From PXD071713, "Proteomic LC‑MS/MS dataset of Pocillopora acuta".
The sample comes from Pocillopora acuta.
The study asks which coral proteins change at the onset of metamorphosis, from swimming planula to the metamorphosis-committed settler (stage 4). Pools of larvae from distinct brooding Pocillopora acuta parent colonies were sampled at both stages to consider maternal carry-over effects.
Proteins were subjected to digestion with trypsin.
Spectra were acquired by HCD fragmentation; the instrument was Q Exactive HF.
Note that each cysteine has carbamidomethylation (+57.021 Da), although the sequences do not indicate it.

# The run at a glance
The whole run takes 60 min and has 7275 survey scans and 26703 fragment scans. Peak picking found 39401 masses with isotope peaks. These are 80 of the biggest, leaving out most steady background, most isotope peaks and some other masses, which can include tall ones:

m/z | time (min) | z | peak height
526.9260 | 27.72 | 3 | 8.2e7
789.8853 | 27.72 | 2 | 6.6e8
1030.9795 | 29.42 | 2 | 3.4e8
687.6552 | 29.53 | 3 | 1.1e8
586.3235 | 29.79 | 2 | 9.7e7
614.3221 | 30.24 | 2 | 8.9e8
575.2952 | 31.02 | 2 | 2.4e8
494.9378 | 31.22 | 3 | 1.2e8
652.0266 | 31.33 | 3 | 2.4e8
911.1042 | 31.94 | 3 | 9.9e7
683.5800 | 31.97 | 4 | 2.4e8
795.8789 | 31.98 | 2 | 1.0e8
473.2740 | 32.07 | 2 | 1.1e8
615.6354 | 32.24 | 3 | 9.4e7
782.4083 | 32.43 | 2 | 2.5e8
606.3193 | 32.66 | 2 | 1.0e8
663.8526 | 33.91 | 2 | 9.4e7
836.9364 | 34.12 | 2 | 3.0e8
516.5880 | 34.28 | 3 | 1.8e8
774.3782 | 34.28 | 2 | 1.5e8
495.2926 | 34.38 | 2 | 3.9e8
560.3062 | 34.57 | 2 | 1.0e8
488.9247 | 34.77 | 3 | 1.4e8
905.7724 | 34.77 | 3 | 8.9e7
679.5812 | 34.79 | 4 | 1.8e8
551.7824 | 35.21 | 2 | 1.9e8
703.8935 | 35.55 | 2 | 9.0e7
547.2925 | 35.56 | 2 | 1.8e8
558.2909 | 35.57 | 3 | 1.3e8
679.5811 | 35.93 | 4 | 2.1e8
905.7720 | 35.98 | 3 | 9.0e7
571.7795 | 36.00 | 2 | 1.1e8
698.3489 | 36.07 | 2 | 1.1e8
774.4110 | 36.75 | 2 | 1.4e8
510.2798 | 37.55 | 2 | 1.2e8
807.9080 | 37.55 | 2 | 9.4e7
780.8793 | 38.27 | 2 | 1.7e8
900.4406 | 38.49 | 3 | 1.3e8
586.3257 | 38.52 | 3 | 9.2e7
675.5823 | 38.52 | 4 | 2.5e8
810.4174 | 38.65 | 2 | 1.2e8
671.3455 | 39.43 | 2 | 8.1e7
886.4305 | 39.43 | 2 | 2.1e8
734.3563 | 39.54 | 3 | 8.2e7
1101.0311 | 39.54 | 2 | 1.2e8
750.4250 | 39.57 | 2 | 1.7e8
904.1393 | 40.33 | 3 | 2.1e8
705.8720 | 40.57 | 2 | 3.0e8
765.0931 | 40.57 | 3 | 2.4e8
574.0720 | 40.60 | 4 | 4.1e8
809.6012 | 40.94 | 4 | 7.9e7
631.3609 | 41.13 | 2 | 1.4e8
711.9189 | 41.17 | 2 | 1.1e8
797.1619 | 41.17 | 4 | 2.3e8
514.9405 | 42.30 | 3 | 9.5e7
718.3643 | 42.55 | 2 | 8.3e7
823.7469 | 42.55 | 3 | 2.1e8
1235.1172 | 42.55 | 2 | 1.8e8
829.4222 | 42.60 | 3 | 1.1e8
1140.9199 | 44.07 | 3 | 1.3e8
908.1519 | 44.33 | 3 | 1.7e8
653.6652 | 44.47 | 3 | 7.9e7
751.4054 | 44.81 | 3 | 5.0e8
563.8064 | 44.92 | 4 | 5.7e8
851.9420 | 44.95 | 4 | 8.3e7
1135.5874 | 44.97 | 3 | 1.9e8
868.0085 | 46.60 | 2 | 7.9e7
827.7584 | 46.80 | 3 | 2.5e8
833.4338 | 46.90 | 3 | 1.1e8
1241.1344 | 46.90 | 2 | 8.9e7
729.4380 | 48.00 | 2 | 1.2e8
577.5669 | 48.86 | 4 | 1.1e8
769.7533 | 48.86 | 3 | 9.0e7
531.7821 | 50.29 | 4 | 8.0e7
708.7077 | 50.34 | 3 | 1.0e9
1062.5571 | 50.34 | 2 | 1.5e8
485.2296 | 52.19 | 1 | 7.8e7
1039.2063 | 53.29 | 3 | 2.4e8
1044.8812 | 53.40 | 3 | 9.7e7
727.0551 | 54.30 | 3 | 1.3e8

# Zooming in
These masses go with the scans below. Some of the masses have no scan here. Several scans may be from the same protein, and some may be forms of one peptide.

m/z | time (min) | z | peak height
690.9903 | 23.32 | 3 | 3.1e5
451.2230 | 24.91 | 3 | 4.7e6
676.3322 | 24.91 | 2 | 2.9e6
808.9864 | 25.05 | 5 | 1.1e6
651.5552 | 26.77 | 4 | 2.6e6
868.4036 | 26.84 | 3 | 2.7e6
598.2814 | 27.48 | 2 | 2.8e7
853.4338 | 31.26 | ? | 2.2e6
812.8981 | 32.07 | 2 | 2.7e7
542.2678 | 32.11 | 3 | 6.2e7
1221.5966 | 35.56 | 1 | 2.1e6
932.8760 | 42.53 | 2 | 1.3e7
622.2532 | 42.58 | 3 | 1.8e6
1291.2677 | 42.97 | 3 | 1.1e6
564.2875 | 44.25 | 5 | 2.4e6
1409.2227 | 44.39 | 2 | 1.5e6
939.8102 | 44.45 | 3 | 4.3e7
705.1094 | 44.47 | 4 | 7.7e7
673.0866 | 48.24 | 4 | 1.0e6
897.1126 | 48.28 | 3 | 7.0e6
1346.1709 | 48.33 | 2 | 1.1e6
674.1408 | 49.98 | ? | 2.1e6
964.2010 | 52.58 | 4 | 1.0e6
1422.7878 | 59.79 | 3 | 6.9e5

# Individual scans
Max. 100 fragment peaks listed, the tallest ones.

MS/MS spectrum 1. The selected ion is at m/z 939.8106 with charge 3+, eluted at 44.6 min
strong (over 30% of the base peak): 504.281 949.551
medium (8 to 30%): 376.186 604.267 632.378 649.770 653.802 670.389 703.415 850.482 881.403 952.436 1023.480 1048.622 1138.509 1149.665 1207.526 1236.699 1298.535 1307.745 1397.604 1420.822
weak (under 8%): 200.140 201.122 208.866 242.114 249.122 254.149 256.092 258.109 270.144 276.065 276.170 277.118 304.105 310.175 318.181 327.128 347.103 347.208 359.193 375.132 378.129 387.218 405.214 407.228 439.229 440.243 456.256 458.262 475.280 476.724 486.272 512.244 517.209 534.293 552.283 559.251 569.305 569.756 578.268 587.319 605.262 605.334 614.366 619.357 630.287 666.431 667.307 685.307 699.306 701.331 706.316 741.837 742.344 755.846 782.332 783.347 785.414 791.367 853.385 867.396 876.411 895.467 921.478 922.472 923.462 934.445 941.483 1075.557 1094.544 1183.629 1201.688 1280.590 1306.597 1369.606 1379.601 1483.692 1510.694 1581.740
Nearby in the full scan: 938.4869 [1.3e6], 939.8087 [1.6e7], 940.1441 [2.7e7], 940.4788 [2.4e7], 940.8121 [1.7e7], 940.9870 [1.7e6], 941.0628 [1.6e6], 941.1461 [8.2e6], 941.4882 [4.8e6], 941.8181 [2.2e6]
Candidates:
1) KFEFDDVAADCVLASTVVFAKPPYK [99%]
Fragment annotation: 200.140 -> AK internal; 201.122 -> TV internal; 249.122 -> FE-CO internal; 258.109 -> AAD internal; 276.065 -> DC internal; 276.170 -> b2; 277.118 -> FE internal; 310.175 -> y2; 318.181 -> VFA internal; 347.103 -> ADC internal; 347.208 -> FAK internal; 359.193 -> ASTV internal; 375.132 -> DCV internal; 378.129 -> FDD internal; 405.214 -> b3; 407.228 -> y3; 475.280 -> y8++; 476.724 -> b8++; 486.272 -> y4-H2O; 504.281 -> y4; 512.244 -> b9++; 552.283 -> b4; 569.756 -> b10++; 632.378 -> y5; 649.770 -> b11++; 667.307 -> b5; 699.306 -> b12++; 703.415 -> y6; 755.846 -> b13++; 782.332 -> b6; 791.367 -> b14++; 850.482 -> y7; 881.403 -> b7; 949.551 -> y8; 952.436 -> b8; 1023.480 -> b9; 1048.622 -> y9; 1138.509 -> b10; 1149.665 -> y10; 1236.699 -> y11; 1298.535 -> b11; 1307.745 -> y12; 1369.606 -> a12; 1379.601 -> b12-H2O; 1397.604 -> b12; 1420.822 -> y13; 1510.694 -> b13; 1581.740 -> b14

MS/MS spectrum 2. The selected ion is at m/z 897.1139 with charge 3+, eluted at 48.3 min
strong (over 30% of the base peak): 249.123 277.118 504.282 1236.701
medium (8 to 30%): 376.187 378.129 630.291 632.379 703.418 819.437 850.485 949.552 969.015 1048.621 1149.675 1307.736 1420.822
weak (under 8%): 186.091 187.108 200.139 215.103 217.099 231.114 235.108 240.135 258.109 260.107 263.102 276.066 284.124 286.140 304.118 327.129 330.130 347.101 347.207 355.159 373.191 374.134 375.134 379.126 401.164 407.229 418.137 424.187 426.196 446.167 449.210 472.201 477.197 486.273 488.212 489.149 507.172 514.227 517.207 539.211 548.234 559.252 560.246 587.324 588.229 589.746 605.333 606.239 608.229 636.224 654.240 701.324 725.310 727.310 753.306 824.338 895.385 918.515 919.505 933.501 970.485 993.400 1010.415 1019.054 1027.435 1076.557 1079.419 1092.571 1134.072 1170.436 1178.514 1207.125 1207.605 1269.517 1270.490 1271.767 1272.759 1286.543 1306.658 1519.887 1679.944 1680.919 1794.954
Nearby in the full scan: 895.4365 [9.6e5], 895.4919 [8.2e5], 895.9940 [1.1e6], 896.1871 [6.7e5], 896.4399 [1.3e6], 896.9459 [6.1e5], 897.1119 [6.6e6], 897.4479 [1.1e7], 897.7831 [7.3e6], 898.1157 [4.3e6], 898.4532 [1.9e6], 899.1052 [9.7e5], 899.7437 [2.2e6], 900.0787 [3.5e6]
Compared with scan 1, the neutral mass is about 128.09 Da lighter. Recurring here: scan 1's y6, y7, y8, y9, y10, y11, y12 and y13. Shifted by that mass: that scan's b3 to 277.118 (b2 here), b4 to 424.187 (b3 here), b5 to 539.211 (b4 here), b6 to 654.240 (b5 here), b7 to 753.306 (b6 here).
Candidates:
1) FEFDDVAADCVLASTVVFAKPPYK [99%]
Fragment annotation: 187.108 -> DV-CO internal; 200.139 -> AK internal; 215.103 -> DV internal; 235.108 -> FD-CO internal; 249.123 -> a2; 258.109 -> AAD internal; 260.107 -> CV internal; 263.102 -> FD internal; 276.066 -> DC internal; 277.118 -> b2; 286.140 -> DVA internal; 330.130 -> DDV internal; 347.101 -> ADC internal; 347.207 -> FAK internal; 373.191 -> CVL internal; 375.134 -> DCV internal; 378.129 -> FDD internal; 407.229 -> y3; 418.137 -> AADC internal; 424.187 -> b3; 477.197 -> FDDV internal; 486.273 -> y4-H2O; 504.282 -> y4; 507.172 -> EFDD internal; 539.211 -> b4; 632.379 -> y5; 636.224 -> b5-H2O; 654.240 -> b5; 703.418 -> y6; 725.310 -> a6; 753.306 -> b6; 824.338 -> b7; 850.485 -> y7; 895.385 -> b8; 933.501 -> y17++; 949.552 -> y8; 969.015 -> y18++; 1010.415 -> b9; 1048.621 -> y9; 1149.675 -> y10; 1170.436 -> b10; 1207.125 -> y22++; 1236.701 -> y11; 1269.517 -> b11; 1307.736 -> y12; 1420.822 -> y13; 1519.887 -> y14; 1679.944 -> y15; 1794.954 -> y16

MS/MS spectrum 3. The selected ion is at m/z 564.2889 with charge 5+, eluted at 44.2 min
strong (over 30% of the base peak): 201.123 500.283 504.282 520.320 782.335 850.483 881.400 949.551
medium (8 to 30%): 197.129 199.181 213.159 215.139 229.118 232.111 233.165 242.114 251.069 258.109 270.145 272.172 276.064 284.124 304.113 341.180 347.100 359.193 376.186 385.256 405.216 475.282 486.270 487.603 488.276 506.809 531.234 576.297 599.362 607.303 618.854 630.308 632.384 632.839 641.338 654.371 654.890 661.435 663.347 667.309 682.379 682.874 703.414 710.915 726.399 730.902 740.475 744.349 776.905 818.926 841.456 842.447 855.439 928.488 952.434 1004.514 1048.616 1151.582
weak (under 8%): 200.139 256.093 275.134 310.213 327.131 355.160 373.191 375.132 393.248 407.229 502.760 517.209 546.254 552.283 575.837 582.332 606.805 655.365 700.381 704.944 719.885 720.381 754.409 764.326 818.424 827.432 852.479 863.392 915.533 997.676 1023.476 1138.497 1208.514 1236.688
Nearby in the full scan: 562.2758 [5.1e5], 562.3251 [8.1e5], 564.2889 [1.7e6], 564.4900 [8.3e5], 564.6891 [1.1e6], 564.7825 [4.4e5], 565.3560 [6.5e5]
Same neutral mass as scan 1, in a different charge state and at about the same time. Shared peaks include that scan's y4, y5, y6, y7, y8, y8++, y9 and y11.
Candidates:
1) KFEFDDVAADCVLASTVVFAKPPYK [99%]
Fragment annotation: 258.109 -> AAD internal; 347.100 -> ADC internal; 359.193 -> ASTV internal; 373.191 -> CVL internal; 375.132 -> DCV internal; 405.216 -> b3; 407.229 -> y3; 475.282 -> y8++; 486.270 -> y4-H2O; 504.282 -> y4; 552.283 -> b4; 618.854 -> y11++; 632.384 -> y5; 654.371 -> y12++; 667.309 -> b5; 703.414 -> y6; 710.915 -> y13++; 764.326 -> b6-H2O; 782.335 -> b6; 850.483 -> y7; 863.392 -> b7-H2O; 881.400 -> b7; 949.551 -> y8; 952.434 -> b8; 1023.476 -> b9; 1048.616 -> y9; 1138.497 -> b10; 1236.688 -> y11
Likely co-fragmented peptide: KSDEAVNLAFHILNTVDIPR/4 at m/z 563.81, with 272.172 -> y2; 385.256 -> y3; 500.283 -> y4; 630.308 -> b6; 744.349 -> b7

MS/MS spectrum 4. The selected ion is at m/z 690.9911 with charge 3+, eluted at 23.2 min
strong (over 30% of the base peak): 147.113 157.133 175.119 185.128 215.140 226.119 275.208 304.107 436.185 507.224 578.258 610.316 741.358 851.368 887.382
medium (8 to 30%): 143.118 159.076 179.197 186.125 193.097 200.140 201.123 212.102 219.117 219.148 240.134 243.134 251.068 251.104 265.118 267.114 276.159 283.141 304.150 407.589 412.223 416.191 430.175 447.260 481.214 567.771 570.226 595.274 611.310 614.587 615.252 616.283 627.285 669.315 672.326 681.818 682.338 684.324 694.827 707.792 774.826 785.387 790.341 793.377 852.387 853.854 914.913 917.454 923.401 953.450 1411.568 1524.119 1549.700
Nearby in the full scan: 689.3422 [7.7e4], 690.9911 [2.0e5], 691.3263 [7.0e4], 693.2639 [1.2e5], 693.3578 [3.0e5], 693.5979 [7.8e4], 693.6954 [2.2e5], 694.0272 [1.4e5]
Candidates:
1) ALLPQHDESTQCLAACEK [99%]
Fragment annotation: 147.113 -> y1; 157.133 -> a2; 185.128 -> b2; 276.159 -> y2; 436.185 -> y3; 481.214 -> y8-H2O++; 507.224 -> y4; 578.258 -> y5; 681.818 -> b12-H2O++; 774.826 -> y13++; 851.368 -> y7; 887.382 -> y15++; 1411.568 -> y12

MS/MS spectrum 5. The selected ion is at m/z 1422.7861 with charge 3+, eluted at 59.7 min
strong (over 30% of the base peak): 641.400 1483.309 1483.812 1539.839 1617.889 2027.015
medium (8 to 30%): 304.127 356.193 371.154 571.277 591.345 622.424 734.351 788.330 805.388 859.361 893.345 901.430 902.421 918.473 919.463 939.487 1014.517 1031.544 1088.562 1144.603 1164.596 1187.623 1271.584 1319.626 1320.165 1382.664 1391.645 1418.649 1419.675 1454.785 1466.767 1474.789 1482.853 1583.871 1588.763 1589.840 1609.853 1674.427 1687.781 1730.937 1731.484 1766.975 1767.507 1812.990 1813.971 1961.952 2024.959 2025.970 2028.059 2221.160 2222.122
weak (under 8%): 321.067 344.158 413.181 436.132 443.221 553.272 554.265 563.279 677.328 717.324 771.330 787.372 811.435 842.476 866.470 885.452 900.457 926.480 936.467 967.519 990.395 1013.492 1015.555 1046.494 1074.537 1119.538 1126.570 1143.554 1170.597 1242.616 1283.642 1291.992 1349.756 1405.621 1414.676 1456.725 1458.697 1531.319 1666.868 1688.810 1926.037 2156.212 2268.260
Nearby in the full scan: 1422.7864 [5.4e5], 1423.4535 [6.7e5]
Candidates: unidentified

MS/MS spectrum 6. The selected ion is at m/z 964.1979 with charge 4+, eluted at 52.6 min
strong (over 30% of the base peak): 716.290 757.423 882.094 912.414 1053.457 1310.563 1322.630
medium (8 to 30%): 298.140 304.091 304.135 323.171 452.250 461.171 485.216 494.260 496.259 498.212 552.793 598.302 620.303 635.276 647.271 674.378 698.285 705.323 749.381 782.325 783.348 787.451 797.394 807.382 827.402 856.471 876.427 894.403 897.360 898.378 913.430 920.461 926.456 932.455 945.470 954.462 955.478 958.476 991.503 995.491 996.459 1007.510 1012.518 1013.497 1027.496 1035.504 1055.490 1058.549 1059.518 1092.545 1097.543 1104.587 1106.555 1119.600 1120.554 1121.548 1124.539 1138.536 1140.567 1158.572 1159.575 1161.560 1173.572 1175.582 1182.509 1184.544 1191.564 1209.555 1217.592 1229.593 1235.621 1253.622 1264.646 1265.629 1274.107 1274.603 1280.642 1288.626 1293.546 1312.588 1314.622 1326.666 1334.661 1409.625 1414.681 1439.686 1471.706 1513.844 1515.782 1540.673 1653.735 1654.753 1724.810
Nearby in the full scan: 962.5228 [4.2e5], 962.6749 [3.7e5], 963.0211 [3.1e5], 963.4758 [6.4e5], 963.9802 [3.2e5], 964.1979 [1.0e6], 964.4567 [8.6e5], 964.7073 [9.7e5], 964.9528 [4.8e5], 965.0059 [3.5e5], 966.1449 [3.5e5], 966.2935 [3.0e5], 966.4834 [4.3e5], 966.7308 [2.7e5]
Candidates:
1) MDVDPSAPVPEAPPQPNCLIALMVQEGVDFHCYR at M+1 [85%]
Fragment annotation: 298.140 -> PEA internal; 323.171 -> PPQ internal; 452.250 -> PSAPV internal; 461.171 -> b4; 485.216 -> PNCL internal; 494.260 -> PVPEA internal; 498.212 -> y3; 598.302 -> PNCLI internal; 620.303 -> PEAPPQ internal; 635.276 -> y4; 647.271 -> y10-NH3++; 698.285 -> b7-H2O; 705.323 -> y11++; 716.290 -> b7; 782.325 -> y5; 882.094 -> y22+++; 894.403 -> b9-H2O; 897.360 -> y6; 912.414 -> b9; 1053.457 -> y8; 1161.560 -> y19++; 1182.509 -> y9; 1209.555 -> b12; 1274.107 -> y21++; 1274.603 -> y21++ M+1; 1293.546 -> y10-NH3; 1310.563 -> y10; 1322.630 -> y22++; 1409.625 -> y11; 1540.673 -> y12; 1653.735 -> y13; 1654.753 -> y13 M+1; 1724.810 -> y14

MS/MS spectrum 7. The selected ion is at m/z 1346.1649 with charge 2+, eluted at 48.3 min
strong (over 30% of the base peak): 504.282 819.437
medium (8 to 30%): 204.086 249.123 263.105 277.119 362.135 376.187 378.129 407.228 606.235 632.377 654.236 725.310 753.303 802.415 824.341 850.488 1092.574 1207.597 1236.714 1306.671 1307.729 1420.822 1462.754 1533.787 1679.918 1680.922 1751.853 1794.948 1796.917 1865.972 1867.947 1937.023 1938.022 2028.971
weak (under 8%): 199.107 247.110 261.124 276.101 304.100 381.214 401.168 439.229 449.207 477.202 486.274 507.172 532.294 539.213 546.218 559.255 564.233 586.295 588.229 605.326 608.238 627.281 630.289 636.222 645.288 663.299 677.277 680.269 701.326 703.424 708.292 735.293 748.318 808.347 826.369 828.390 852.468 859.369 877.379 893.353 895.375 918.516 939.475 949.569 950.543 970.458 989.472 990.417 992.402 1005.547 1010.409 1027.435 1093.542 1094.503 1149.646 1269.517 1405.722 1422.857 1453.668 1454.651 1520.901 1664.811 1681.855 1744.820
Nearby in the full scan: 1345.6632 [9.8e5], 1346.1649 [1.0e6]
Candidates:
1) FEFDDVAADCVLASTVVFAKPPYK at M+2 [99%]
Fragment annotation: 249.123 -> a2; 277.119 -> b2; 378.129 -> FDD internal; 401.168 -> DDVA internal; 407.228 -> y3; 486.274 -> y4-H2O; 504.282 -> y4; 507.172 -> EFDD internal; 539.213 -> b4; 632.377 -> y5; 636.222 -> b5-H2O; 654.236 -> b5; 703.424 -> y6; 725.310 -> a6; 735.293 -> b6-H2O; 753.303 -> b6; 824.341 -> b7; 850.488 -> y7; 877.379 -> b8-H2O; 895.375 -> b8; 949.569 -> y8; 992.402 -> b9-H2O; 1010.409 -> b9; 1093.542 -> b20++; 1149.646 -> y10; 1236.714 -> y11; 1269.517 -> b11; 1307.729 -> y12; 1420.822 -> y13; 1679.918 -> y15; 1680.922 -> y15 M+1; 1794.948 -> y16; 1865.972 -> y17; 1937.023 -> y18; 1938.022 -> y18 M+1

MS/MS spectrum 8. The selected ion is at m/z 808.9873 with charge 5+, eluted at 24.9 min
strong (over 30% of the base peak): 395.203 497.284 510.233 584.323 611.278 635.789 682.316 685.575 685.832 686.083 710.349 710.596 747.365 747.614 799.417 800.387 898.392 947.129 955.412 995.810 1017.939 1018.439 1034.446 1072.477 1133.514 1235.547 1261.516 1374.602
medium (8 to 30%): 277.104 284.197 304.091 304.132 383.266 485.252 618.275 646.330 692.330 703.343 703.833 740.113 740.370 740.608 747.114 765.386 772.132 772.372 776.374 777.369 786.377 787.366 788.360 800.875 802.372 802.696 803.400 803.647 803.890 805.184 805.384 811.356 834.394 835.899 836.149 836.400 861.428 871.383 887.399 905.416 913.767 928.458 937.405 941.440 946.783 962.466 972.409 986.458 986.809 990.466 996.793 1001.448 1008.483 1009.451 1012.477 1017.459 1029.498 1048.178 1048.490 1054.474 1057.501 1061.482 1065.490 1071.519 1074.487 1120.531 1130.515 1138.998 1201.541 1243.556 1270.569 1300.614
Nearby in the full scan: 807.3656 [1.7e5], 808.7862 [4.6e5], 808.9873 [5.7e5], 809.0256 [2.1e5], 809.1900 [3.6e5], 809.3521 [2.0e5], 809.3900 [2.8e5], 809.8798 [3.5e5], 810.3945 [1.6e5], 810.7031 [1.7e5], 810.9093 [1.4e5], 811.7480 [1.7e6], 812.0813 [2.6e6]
Candidates:
1) HLIQSADENKDGKLSEEEIAQHHEVFVGSEATDYGR at M+2 [80%]
2) HLIQSADEN[Deamidated]KDGKLSEEEIAQHHEVFVGSEATDYGR at M+1 [5%]
Fragment annotation (best match): 395.203 -> y3; 510.233 -> y4; 611.278 -> y5; 682.316 -> y6; 710.349 -> b13-NH3++; 747.365 -> b7-H2O; 765.386 -> b7; 805.184 -> p-NH3^5; 805.384 -> p-NH3^5 M+1; 811.356 -> y7; 898.392 -> y8; 913.767 -> b24+++; 937.405 -> y9-H2O; 946.783 -> b25+++; 955.412 -> y9; 990.466 -> b9-H2O; 995.810 -> b26+++; 1008.483 -> b9; 1012.477 -> b18++; 1054.474 -> y10; 1130.515 -> y30+++; 1201.541 -> y11; 1300.614 -> y12

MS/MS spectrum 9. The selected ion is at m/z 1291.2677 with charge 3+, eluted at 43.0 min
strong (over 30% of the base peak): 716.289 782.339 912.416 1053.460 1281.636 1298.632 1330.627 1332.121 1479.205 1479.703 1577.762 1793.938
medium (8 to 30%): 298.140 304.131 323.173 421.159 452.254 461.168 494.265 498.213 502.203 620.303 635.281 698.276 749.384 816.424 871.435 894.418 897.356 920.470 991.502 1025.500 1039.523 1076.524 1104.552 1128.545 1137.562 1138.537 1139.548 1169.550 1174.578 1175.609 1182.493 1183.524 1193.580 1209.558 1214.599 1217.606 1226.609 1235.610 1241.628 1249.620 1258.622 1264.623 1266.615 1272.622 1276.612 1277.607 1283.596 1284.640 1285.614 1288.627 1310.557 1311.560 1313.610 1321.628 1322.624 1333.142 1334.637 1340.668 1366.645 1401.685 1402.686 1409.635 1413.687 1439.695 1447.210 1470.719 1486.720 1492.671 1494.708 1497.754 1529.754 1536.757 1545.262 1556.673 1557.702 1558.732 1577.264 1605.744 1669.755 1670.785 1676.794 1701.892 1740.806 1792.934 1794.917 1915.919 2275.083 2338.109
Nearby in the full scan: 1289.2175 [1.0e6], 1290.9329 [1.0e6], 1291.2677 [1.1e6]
Candidates:
1) MDVDPSAPVPEAPPQPNCLIALM[Oxidation]VQEGVDFHCYR at M+3 [90%]
Fragment annotation: 298.140 -> PEA internal; 323.173 -> PPQ internal; 452.254 -> PSAPV internal; 461.168 -> b4; 494.265 -> PVPEA internal; 498.213 -> y3; 620.303 -> PEAPPQ internal; 635.281 -> y4; 698.276 -> b7-H2O; 716.289 -> b7; 782.339 -> y5; 894.418 -> b9-H2O; 897.356 -> y6; 912.416 -> b9; 1053.460 -> y8; 1169.550 -> y19++; 1182.493 -> y9; 1209.558 -> b12; 1298.632 -> y22-CH4SO++; 1310.557 -> y10; 1311.560 -> y10 M+1; 1321.628 -> y22-H2O++; 1330.627 -> y22++; 1409.635 -> y11; 1479.205 -> y25++; 1479.703 -> y25++ M+1; 1492.671 -> y12-CH4SO; 1545.262 -> y27-CH4SO++; 1556.673 -> y12; 1577.264 -> y27++; 1577.762 -> y27++ M+1; 1669.755 -> y13; 1676.794 -> y14-CH4SO; 1740.806 -> y14; 2338.109 -> y19

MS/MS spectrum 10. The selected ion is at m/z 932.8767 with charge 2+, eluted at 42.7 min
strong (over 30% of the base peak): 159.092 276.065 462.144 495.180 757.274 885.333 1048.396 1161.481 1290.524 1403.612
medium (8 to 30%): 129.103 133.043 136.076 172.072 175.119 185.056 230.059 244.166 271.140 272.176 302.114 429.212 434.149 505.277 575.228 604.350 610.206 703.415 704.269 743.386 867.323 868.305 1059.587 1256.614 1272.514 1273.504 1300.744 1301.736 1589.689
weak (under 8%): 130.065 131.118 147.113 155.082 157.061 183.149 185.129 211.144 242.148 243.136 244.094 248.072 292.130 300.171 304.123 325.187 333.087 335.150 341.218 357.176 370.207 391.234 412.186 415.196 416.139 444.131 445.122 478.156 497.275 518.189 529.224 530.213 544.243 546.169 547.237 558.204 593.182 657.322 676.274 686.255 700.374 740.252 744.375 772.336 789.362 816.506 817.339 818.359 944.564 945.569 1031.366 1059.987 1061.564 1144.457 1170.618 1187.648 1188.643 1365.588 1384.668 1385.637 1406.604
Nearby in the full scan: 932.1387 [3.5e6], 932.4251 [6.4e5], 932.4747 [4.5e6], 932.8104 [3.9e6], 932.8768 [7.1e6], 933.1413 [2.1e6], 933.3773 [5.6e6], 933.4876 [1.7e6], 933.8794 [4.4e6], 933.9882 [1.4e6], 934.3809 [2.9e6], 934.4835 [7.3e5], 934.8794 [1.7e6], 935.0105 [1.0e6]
Candidates:
1) CDWLELYQFDCCR [99%]
Fragment annotation: 133.043 -> a1; 136.076 -> imm(Y); 159.092 -> imm(W); 175.119 -> y1; 243.136 -> LE internal; 248.072 -> a2; 272.176 -> WL-CO internal; 276.065 -> b2; 292.130 -> YQ internal; 300.171 -> WL internal; 302.114 -> DW internal; 335.150 -> y2; 415.196 -> DWL internal; 429.212 -> WLE internal; 434.149 -> a3; 444.131 -> b3-H2O; 462.144 -> b3; 478.156 -> y3-NH3; 495.180 -> y3; 544.243 -> DWLE internal; 547.237 -> a4; 575.228 -> b4; 593.182 -> y4-NH3; 610.206 -> y4; 676.274 -> a5; 686.255 -> b5-H2O; 704.269 -> b5; 740.252 -> y5-NH3; 757.274 -> y5; 867.323 -> y6-H2O; 868.305 -> y6-NH3; 885.333 -> y6; 1031.366 -> y7-NH3; 1048.396 -> y7; 1144.457 -> y8-NH3; 1161.481 -> y8; 1272.514 -> y9-H2O; 1273.504 -> y9-NH3; 1290.524 -> y9; 1403.612 -> y10; 1589.689 -> y11

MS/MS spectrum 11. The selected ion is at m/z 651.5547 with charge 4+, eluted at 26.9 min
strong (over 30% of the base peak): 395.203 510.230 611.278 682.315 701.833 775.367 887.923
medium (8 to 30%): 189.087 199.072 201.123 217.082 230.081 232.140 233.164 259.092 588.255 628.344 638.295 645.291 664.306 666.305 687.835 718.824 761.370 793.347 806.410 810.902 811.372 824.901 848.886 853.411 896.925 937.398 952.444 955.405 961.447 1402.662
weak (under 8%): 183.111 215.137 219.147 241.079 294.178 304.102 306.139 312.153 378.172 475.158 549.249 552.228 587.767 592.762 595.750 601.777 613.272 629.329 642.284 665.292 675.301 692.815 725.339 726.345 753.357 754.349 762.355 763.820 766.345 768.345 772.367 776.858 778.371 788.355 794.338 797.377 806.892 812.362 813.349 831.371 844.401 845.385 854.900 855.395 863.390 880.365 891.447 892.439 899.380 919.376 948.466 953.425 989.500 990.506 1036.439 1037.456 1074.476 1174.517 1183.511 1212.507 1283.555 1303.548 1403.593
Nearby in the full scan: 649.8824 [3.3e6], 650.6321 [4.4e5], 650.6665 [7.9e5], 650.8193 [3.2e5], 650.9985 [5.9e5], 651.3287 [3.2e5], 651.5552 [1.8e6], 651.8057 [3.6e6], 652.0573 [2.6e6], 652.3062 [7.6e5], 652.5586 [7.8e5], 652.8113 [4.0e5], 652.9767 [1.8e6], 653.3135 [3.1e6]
Candidates:
1) LSEEEIAQHHEVFVGSEATDYGR [99%]
Fragment annotation: 183.111 -> b2-H2O; 189.087 -> SE-CO internal; 199.072 -> SE-H2O internal; 201.123 -> b2; 217.082 -> SE internal; 232.140 -> y2; 259.092 -> EE internal; 306.139 -> y5++; 312.153 -> b3-H2O; 395.203 -> y3; 510.230 -> y4; 588.255 -> b5; 592.762 -> y11-NH3++; 611.278 -> y5; 664.306 -> y6-H2O; 665.292 -> y6-NH3; 682.315 -> y6; 701.833 -> b12++; 772.367 -> b7; 775.367 -> b13++; 793.347 -> y7-H2O; 794.338 -> y7-NH3; 824.901 -> b14++; 844.401 -> b15-H2O++; 853.411 -> b15++; 887.923 -> b16-H2O++; 896.925 -> b16++; 937.398 -> y9-H2O; 952.444 -> b17-H2O++; 955.405 -> y9; 961.447 -> b17++; 1037.456 -> y10-NH3; 1402.662 -> b12

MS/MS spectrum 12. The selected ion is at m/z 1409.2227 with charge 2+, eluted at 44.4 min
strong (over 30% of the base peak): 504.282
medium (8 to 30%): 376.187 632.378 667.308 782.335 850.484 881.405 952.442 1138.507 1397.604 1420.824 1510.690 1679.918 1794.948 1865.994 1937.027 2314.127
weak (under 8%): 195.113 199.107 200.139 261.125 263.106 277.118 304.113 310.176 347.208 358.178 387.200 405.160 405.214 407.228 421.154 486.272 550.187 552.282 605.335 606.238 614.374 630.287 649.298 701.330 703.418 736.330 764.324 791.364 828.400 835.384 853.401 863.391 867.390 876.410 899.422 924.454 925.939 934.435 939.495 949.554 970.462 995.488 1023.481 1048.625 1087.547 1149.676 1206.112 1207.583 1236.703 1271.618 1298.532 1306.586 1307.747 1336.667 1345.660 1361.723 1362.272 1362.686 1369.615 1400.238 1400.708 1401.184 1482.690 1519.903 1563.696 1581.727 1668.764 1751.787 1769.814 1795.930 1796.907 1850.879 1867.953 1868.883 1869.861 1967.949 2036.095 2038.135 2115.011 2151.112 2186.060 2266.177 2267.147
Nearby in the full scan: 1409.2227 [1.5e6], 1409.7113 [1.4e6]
The same neutral mass as scan 1, in a different charge state and at about the same time. Recurring here: scan 1's y6, y7, y8, y9, y10, y11, y12 and y13.
Candidates:
1) KFEFDDVAADCVLASTVVFAKPPYK [90%]
Fragment annotation: 195.113 -> PP internal; 200.139 -> AK internal; 261.125 -> PY internal; 277.118 -> FE internal; 310.176 -> y2; 347.208 -> FAK internal; 358.178 -> PPY internal; 387.200 -> b3-H2O; 405.214 -> b3; 407.228 -> y3; 486.272 -> y4-H2O; 504.282 -> y4; 552.282 -> b4; 632.378 -> y5; 649.298 -> b5-H2O; 667.308 -> b5; 703.418 -> y6; 764.324 -> b6-H2O; 782.335 -> b6; 791.364 -> b14++; 850.484 -> y7; 863.391 -> b7-H2O; 876.410 -> b16-H2O++; 881.405 -> b7; 925.939 -> b17-H2O++; 934.435 -> b8-H2O; 949.554 -> y8; 952.442 -> b8; 995.488 -> a9; 1023.481 -> b9; 1048.625 -> y9; 1138.507 -> b10; 1149.676 -> y10; 1206.112 -> b22++; 1236.703 -> y11; 1271.618 -> y23++; 1298.532 -> b11; 1307.747 -> y12; 1336.667 -> y24-NH3++; 1369.615 -> a12; 1397.604 -> b12; 1400.708 -> p-NH3++; 1420.824 -> y13; 1482.690 -> a13; 1510.690 -> b13; 1519.903 -> y14; 1581.727 -> b14; 1668.764 -> b15; 1679.918 -> y15; 1751.787 -> b16-H2O; 1769.814 -> b16; 1794.948 -> y16; 1850.879 -> b17-H2O; 1865.994 -> y17; 1868.883 -> b17; 1937.027 -> y18; 1967.949 -> b18; 2036.095 -> y19; 2115.011 -> b19; 2151.112 -> y20; 2186.060 -> b20; 2314.127 -> b21

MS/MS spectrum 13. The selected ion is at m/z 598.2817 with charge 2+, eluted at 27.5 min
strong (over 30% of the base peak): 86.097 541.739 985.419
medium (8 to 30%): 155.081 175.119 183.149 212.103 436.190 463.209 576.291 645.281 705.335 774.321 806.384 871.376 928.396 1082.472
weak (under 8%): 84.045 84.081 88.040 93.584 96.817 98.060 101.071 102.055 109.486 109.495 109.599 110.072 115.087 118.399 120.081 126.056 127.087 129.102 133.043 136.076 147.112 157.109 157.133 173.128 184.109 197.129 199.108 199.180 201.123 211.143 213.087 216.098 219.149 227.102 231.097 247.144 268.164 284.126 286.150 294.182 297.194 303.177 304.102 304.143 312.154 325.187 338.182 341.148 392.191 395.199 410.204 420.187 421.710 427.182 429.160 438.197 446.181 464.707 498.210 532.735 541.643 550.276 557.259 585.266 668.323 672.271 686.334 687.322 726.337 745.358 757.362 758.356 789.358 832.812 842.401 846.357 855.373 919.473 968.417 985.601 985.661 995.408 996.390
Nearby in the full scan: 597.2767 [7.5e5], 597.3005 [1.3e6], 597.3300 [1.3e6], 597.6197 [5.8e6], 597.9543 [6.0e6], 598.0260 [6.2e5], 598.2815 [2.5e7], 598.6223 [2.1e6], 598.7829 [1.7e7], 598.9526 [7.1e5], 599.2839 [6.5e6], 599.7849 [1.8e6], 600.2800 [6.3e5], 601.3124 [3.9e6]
Candidates:
1) IPGGPEFCYR [99%]
Fragment annotation: 84.045 -> imm(E-H2O); 86.097 -> imm(L/I); 102.055 -> imm(E); 120.081 -> imm(F); 127.087 -> PG-CO internal; 133.043 -> imm(C(cam)); 136.076 -> imm(Y); 155.081 -> PG internal; 157.109 -> y1-H2O; 175.119 -> y1; 183.149 -> a2; 199.108 -> PE-CO internal; 211.143 -> b2; 212.103 -> PGG internal; 227.102 -> PE internal; 268.164 -> b3; 284.126 -> GPE internal; 297.194 -> a4; 325.187 -> b4; 338.182 -> y2; 427.182 -> y6-H2O++; 436.190 -> y6++; 438.197 -> PGGPE internal; 464.707 -> y7++; 498.210 -> y3; 532.735 -> y9-H2O++; 541.739 -> y9++; 585.266 -> PGGPEF internal; 645.281 -> y4; 774.321 -> y5; 871.376 -> y6; 928.396 -> y7; 985.419 -> y8; 1082.472 -> y9

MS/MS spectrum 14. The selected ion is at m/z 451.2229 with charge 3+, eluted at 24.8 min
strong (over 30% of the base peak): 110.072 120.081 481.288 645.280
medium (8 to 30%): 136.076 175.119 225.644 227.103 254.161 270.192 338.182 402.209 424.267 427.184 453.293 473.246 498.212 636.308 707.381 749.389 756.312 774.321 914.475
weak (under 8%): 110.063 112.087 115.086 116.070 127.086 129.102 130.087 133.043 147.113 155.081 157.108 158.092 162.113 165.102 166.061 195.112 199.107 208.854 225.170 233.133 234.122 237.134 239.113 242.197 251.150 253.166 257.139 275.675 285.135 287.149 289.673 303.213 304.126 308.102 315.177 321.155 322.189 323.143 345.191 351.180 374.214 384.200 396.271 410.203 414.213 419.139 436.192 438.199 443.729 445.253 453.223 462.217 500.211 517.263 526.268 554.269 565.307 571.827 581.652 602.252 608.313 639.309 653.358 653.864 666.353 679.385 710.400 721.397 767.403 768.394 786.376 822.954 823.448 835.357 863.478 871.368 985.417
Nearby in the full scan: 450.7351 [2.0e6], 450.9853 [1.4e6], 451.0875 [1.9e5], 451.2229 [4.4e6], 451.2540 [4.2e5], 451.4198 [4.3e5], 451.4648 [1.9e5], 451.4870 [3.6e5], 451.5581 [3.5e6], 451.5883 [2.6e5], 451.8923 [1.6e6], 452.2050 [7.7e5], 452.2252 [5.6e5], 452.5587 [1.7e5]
Relative to scan 13, this peptide measures about 156.10 Da heavier. Recurring here: scan 13's y1, y2, y3, y4, y5, y6, y6++ and y8. Shifted by that mass: that scan's b3 to 424.267 (b4 here), b4 to 481.288 (b5 here).
Candidates:
1) RIPGGPEFCYR [99%]
Fragment annotation: 112.087 -> imm(R-NH3); 120.081 -> imm(F); 127.086 -> b2-NH3++; 133.043 -> imm(C(cam)); 136.076 -> imm(Y); 155.081 -> PG internal; 157.108 -> y1-H2O; 158.092 -> y1-NH3; 175.119 -> y1; 199.107 -> PE-CO internal; 227.103 -> PE internal; 242.197 -> a2; 253.166 -> b2-NH3; 270.192 -> b2; 289.673 -> b6++; 321.155 -> y2-NH3; 323.143 -> y4++; 338.182 -> y2; 345.191 -> b7-H2O++; 396.271 -> a4; 424.267 -> b4; 427.184 -> y6-H2O++; 436.192 -> y6++; 438.199 -> PGGPE internal; 453.293 -> a5; 481.288 -> b5; 498.212 -> y3; 645.280 -> y4; 679.385 -> a7; 707.381 -> b7; 756.312 -> y5-H2O; 774.321 -> y5; 871.368 -> y6; 985.417 -> y8
Likely co-fragmented peptide: RASSAYIHFTTDFRK/4 at m/z 450.73, with 147.113 -> y1; 303.213 -> y2; 315.177 -> b3; 402.209 -> b4; 473.246 -> b5; 565.307 -> y4; 636.308 -> b6; 666.353 -> y5; 749.389 -> b7; 767.403 -> y6; 914.475 -> y7

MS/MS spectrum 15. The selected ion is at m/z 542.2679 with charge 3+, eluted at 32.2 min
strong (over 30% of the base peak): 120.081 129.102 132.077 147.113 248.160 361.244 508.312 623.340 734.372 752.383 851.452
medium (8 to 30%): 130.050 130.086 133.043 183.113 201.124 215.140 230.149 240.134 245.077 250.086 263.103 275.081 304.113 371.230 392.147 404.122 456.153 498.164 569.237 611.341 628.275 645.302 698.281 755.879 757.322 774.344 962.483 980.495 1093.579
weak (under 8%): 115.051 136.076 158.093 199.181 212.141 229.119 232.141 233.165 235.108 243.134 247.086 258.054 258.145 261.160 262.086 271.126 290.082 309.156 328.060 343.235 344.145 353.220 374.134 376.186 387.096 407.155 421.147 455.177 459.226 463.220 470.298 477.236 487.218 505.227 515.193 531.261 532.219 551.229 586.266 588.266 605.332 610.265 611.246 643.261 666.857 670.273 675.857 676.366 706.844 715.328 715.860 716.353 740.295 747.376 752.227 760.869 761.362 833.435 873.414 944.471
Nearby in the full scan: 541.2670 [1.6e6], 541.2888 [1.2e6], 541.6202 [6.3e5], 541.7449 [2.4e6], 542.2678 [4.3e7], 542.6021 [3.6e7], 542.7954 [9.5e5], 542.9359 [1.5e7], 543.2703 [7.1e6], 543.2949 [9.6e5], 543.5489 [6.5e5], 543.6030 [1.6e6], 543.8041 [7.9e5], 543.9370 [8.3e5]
Candidates:
1) NCEKIEVEDFLTK [99%]
Fragment annotation: 120.081 -> imm(F); 129.102 -> y1-H2O; 130.086 -> y1-NH3; 133.043 -> imm(C(cam)); 147.113 -> y1; 201.124 -> EV-CO internal; 215.140 -> LT internal; 229.119 -> EV internal; 230.149 -> y2-H2O; 233.165 -> FL-CO internal; 235.108 -> DF-CO internal; 240.134 -> EK-H2O internal; 243.134 -> IE internal; 245.077 -> ED internal; 247.086 -> a2; 248.160 -> y2; 258.054 -> b2-NH3; 258.145 -> EK internal; 261.160 -> FL internal; 262.086 -> CE-CO internal; 263.103 -> DF internal; 275.081 -> b2; 290.082 -> CE internal; 343.235 -> y3-H2O; 344.145 -> VED internal; 353.220 -> EKI-H2O internal; 361.244 -> y3; 371.230 -> EKI internal; 374.134 -> EDF-H2O internal; 376.186 -> DFL internal; 387.096 -> b3-NH3; 392.147 -> EDF internal; 404.122 -> b3; 470.298 -> KIEV internal; 477.236 -> DFLT internal; 505.227 -> EDFL internal; 508.312 -> y4; 515.193 -> b4-NH3; 531.261 -> CEKI internal; 532.219 -> b4; 605.332 -> y5-H2O; 611.341 -> y10++; 623.340 -> y5; 628.275 -> b5-NH3; 645.302 -> b5; 666.857 -> y11-H2O++; 675.857 -> y11++; 734.372 -> y6-H2O; 752.383 -> y6; 755.879 -> y12++; 757.322 -> b6-NH3; 774.344 -> b6; 833.435 -> y7-H2O; 851.452 -> y7; 873.414 -> b7; 962.483 -> y8-H2O; 980.495 -> y8; 1093.579 -> y9

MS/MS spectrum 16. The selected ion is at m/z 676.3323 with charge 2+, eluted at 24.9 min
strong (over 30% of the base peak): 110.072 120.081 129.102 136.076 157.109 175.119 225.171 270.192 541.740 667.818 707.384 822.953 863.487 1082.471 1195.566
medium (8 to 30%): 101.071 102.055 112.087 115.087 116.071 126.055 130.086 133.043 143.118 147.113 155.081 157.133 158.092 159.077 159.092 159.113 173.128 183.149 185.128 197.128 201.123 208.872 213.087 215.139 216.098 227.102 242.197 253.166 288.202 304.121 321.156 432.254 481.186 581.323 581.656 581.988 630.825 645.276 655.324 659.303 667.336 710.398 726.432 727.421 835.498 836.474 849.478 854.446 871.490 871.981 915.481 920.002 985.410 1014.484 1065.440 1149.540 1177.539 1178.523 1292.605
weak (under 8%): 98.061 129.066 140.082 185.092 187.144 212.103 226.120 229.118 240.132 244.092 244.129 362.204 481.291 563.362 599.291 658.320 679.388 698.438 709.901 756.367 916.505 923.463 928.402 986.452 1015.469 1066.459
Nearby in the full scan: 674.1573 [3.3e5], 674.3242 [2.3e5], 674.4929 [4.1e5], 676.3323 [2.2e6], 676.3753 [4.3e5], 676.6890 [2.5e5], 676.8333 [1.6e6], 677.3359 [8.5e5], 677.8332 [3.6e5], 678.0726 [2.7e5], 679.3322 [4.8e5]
Same neutral mass as scan 14, in a different charge state and at about the same time. Recurring here: scan 14's b2, b5, b7, y1, y4 and y8.
Candidates:
1) RIPGGPEFCYR [99%]
Fragment annotation: 102.055 -> imm(E); 112.087 -> imm(R-NH3); 120.081 -> imm(F); 133.043 -> imm(C(cam)); 136.076 -> imm(Y); 157.109 -> y1-H2O; 158.092 -> y1-NH3; 175.119 -> y1; 212.103 -> PGG internal; 242.197 -> a2; 253.166 -> b2-NH3; 270.192 -> b2; 321.156 -> y2-NH3; 481.186 -> y3-NH3; 481.291 -> b5; 541.740 -> y9++; 645.276 -> y4; 667.336 -> p-H2O++; 667.818 -> p-NH3++; 679.388 -> a7; 707.384 -> b7; 854.446 -> b8; 928.402 -> y7; 985.410 -> y8; 1014.484 -> b9; 1065.440 -> y9-NH3; 1082.471 -> y9; 1177.539 -> b10; 1178.523 -> y10-NH3; 1195.566 -> y10

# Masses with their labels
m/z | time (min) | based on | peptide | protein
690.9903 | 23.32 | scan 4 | ALLPQHDESTQCLAACEK | Uncharacterized protein (A0A3M6U8U5)
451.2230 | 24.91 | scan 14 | RIPGGPEFCYR | Uncharacterized protein (A0A3M6U8U5)
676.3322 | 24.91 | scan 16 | RIPGGPEFCYR | Uncharacterized protein (A0A3M6U8U5)
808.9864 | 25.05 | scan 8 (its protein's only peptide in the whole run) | HLIQSADENKDGKLSEEEIAQHHEVFVGSEATDYGR at M+2 (uncertain) | Reticulocalbin-3 (A0AAU9VVY2) (rests on one peptide)
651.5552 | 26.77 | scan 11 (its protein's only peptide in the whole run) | LSEEEIAQHHEVFVGSEATDYGR | Reticulocalbin-3 (A0AAU9VVY2) (rests on one peptide)
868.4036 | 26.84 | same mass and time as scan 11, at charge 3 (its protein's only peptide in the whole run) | LSEEEIAQHHEVFVGSEATDYGR | Reticulocalbin-3 (A0AAU9VVY2) (rests on one peptide)
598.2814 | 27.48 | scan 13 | IPGGPEFCYR | Uncharacterized protein (A0A3M6U8U5)
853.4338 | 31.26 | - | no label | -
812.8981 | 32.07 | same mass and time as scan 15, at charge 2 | NCEKIEVEDFLTK | Uncharacterized protein (A0A3M6U8U5)
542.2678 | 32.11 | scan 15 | NCEKIEVEDFLTK | Uncharacterized protein (A0A3M6U8U5)
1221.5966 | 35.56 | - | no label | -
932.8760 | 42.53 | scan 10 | CDWLELYQFDCCR | Uncharacterized protein (A0A3M6U8U5)
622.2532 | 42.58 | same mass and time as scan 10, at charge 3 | CDWLELYQFDCCR | Uncharacterized protein (A0A3M6U8U5)
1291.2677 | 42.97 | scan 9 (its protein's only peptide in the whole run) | MDVDPSAPVPEAPPQPNCLIALM[Oxidation]VQEGVDFHCYR at M+3 | Uncharacterized protein (A0A3M6TYH7) (rests on one peptide)
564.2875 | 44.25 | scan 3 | KFEFDDVAADCVLASTVVFAKPPYK | Uncharacterized protein (A0A3M6U8U5)
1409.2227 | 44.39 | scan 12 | KFEFDDVAADCVLASTVVFAKPPYK | Uncharacterized protein (A0A3M6U8U5)
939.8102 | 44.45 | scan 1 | KFEFDDVAADCVLASTVVFAKPPYK | Uncharacterized protein (A0A3M6U8U5)
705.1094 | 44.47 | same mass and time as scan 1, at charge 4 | KFEFDDVAADCVLASTVVFAKPPYK | Uncharacterized protein (A0A3M6U8U5)
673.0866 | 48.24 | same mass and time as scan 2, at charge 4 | FEFDDVAADCVLASTVVFAKPPYK | Uncharacterized protein (A0A3M6U8U5)
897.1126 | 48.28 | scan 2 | FEFDDVAADCVLASTVVFAKPPYK | Uncharacterized protein (A0A3M6U8U5)
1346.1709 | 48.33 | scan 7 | FEFDDVAADCVLASTVVFAKPPYK at M+2 | Uncharacterized protein (A0A3M6U8U5)
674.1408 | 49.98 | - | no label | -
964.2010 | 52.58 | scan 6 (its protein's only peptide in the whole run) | MDVDPSAPVPEAPPQPNCLIALMVQEGVDFHCYR at M+1 | Uncharacterized protein (A0A3M6TYH7) (rests on one peptide)
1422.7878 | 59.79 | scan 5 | no label | -

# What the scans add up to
- Scans 1, 2, 3, 4, 7, 10, 12, 13, 14, 15 and 16: 7 peptides of Uncharacterized protein (pdam_00002946, A0A3M6U8U5, Pocillopora damicornis). These scans cover residues 55-85, 91-128 and 143-153 of its 177 residues.
- Scans 8 and 11: 2 peptides of Reticulocalbin-3 (PMEA_00022152, A0AAU9VVY2, Pocillopora meandrina). These scans cover residues 276-311 of its 319 residues.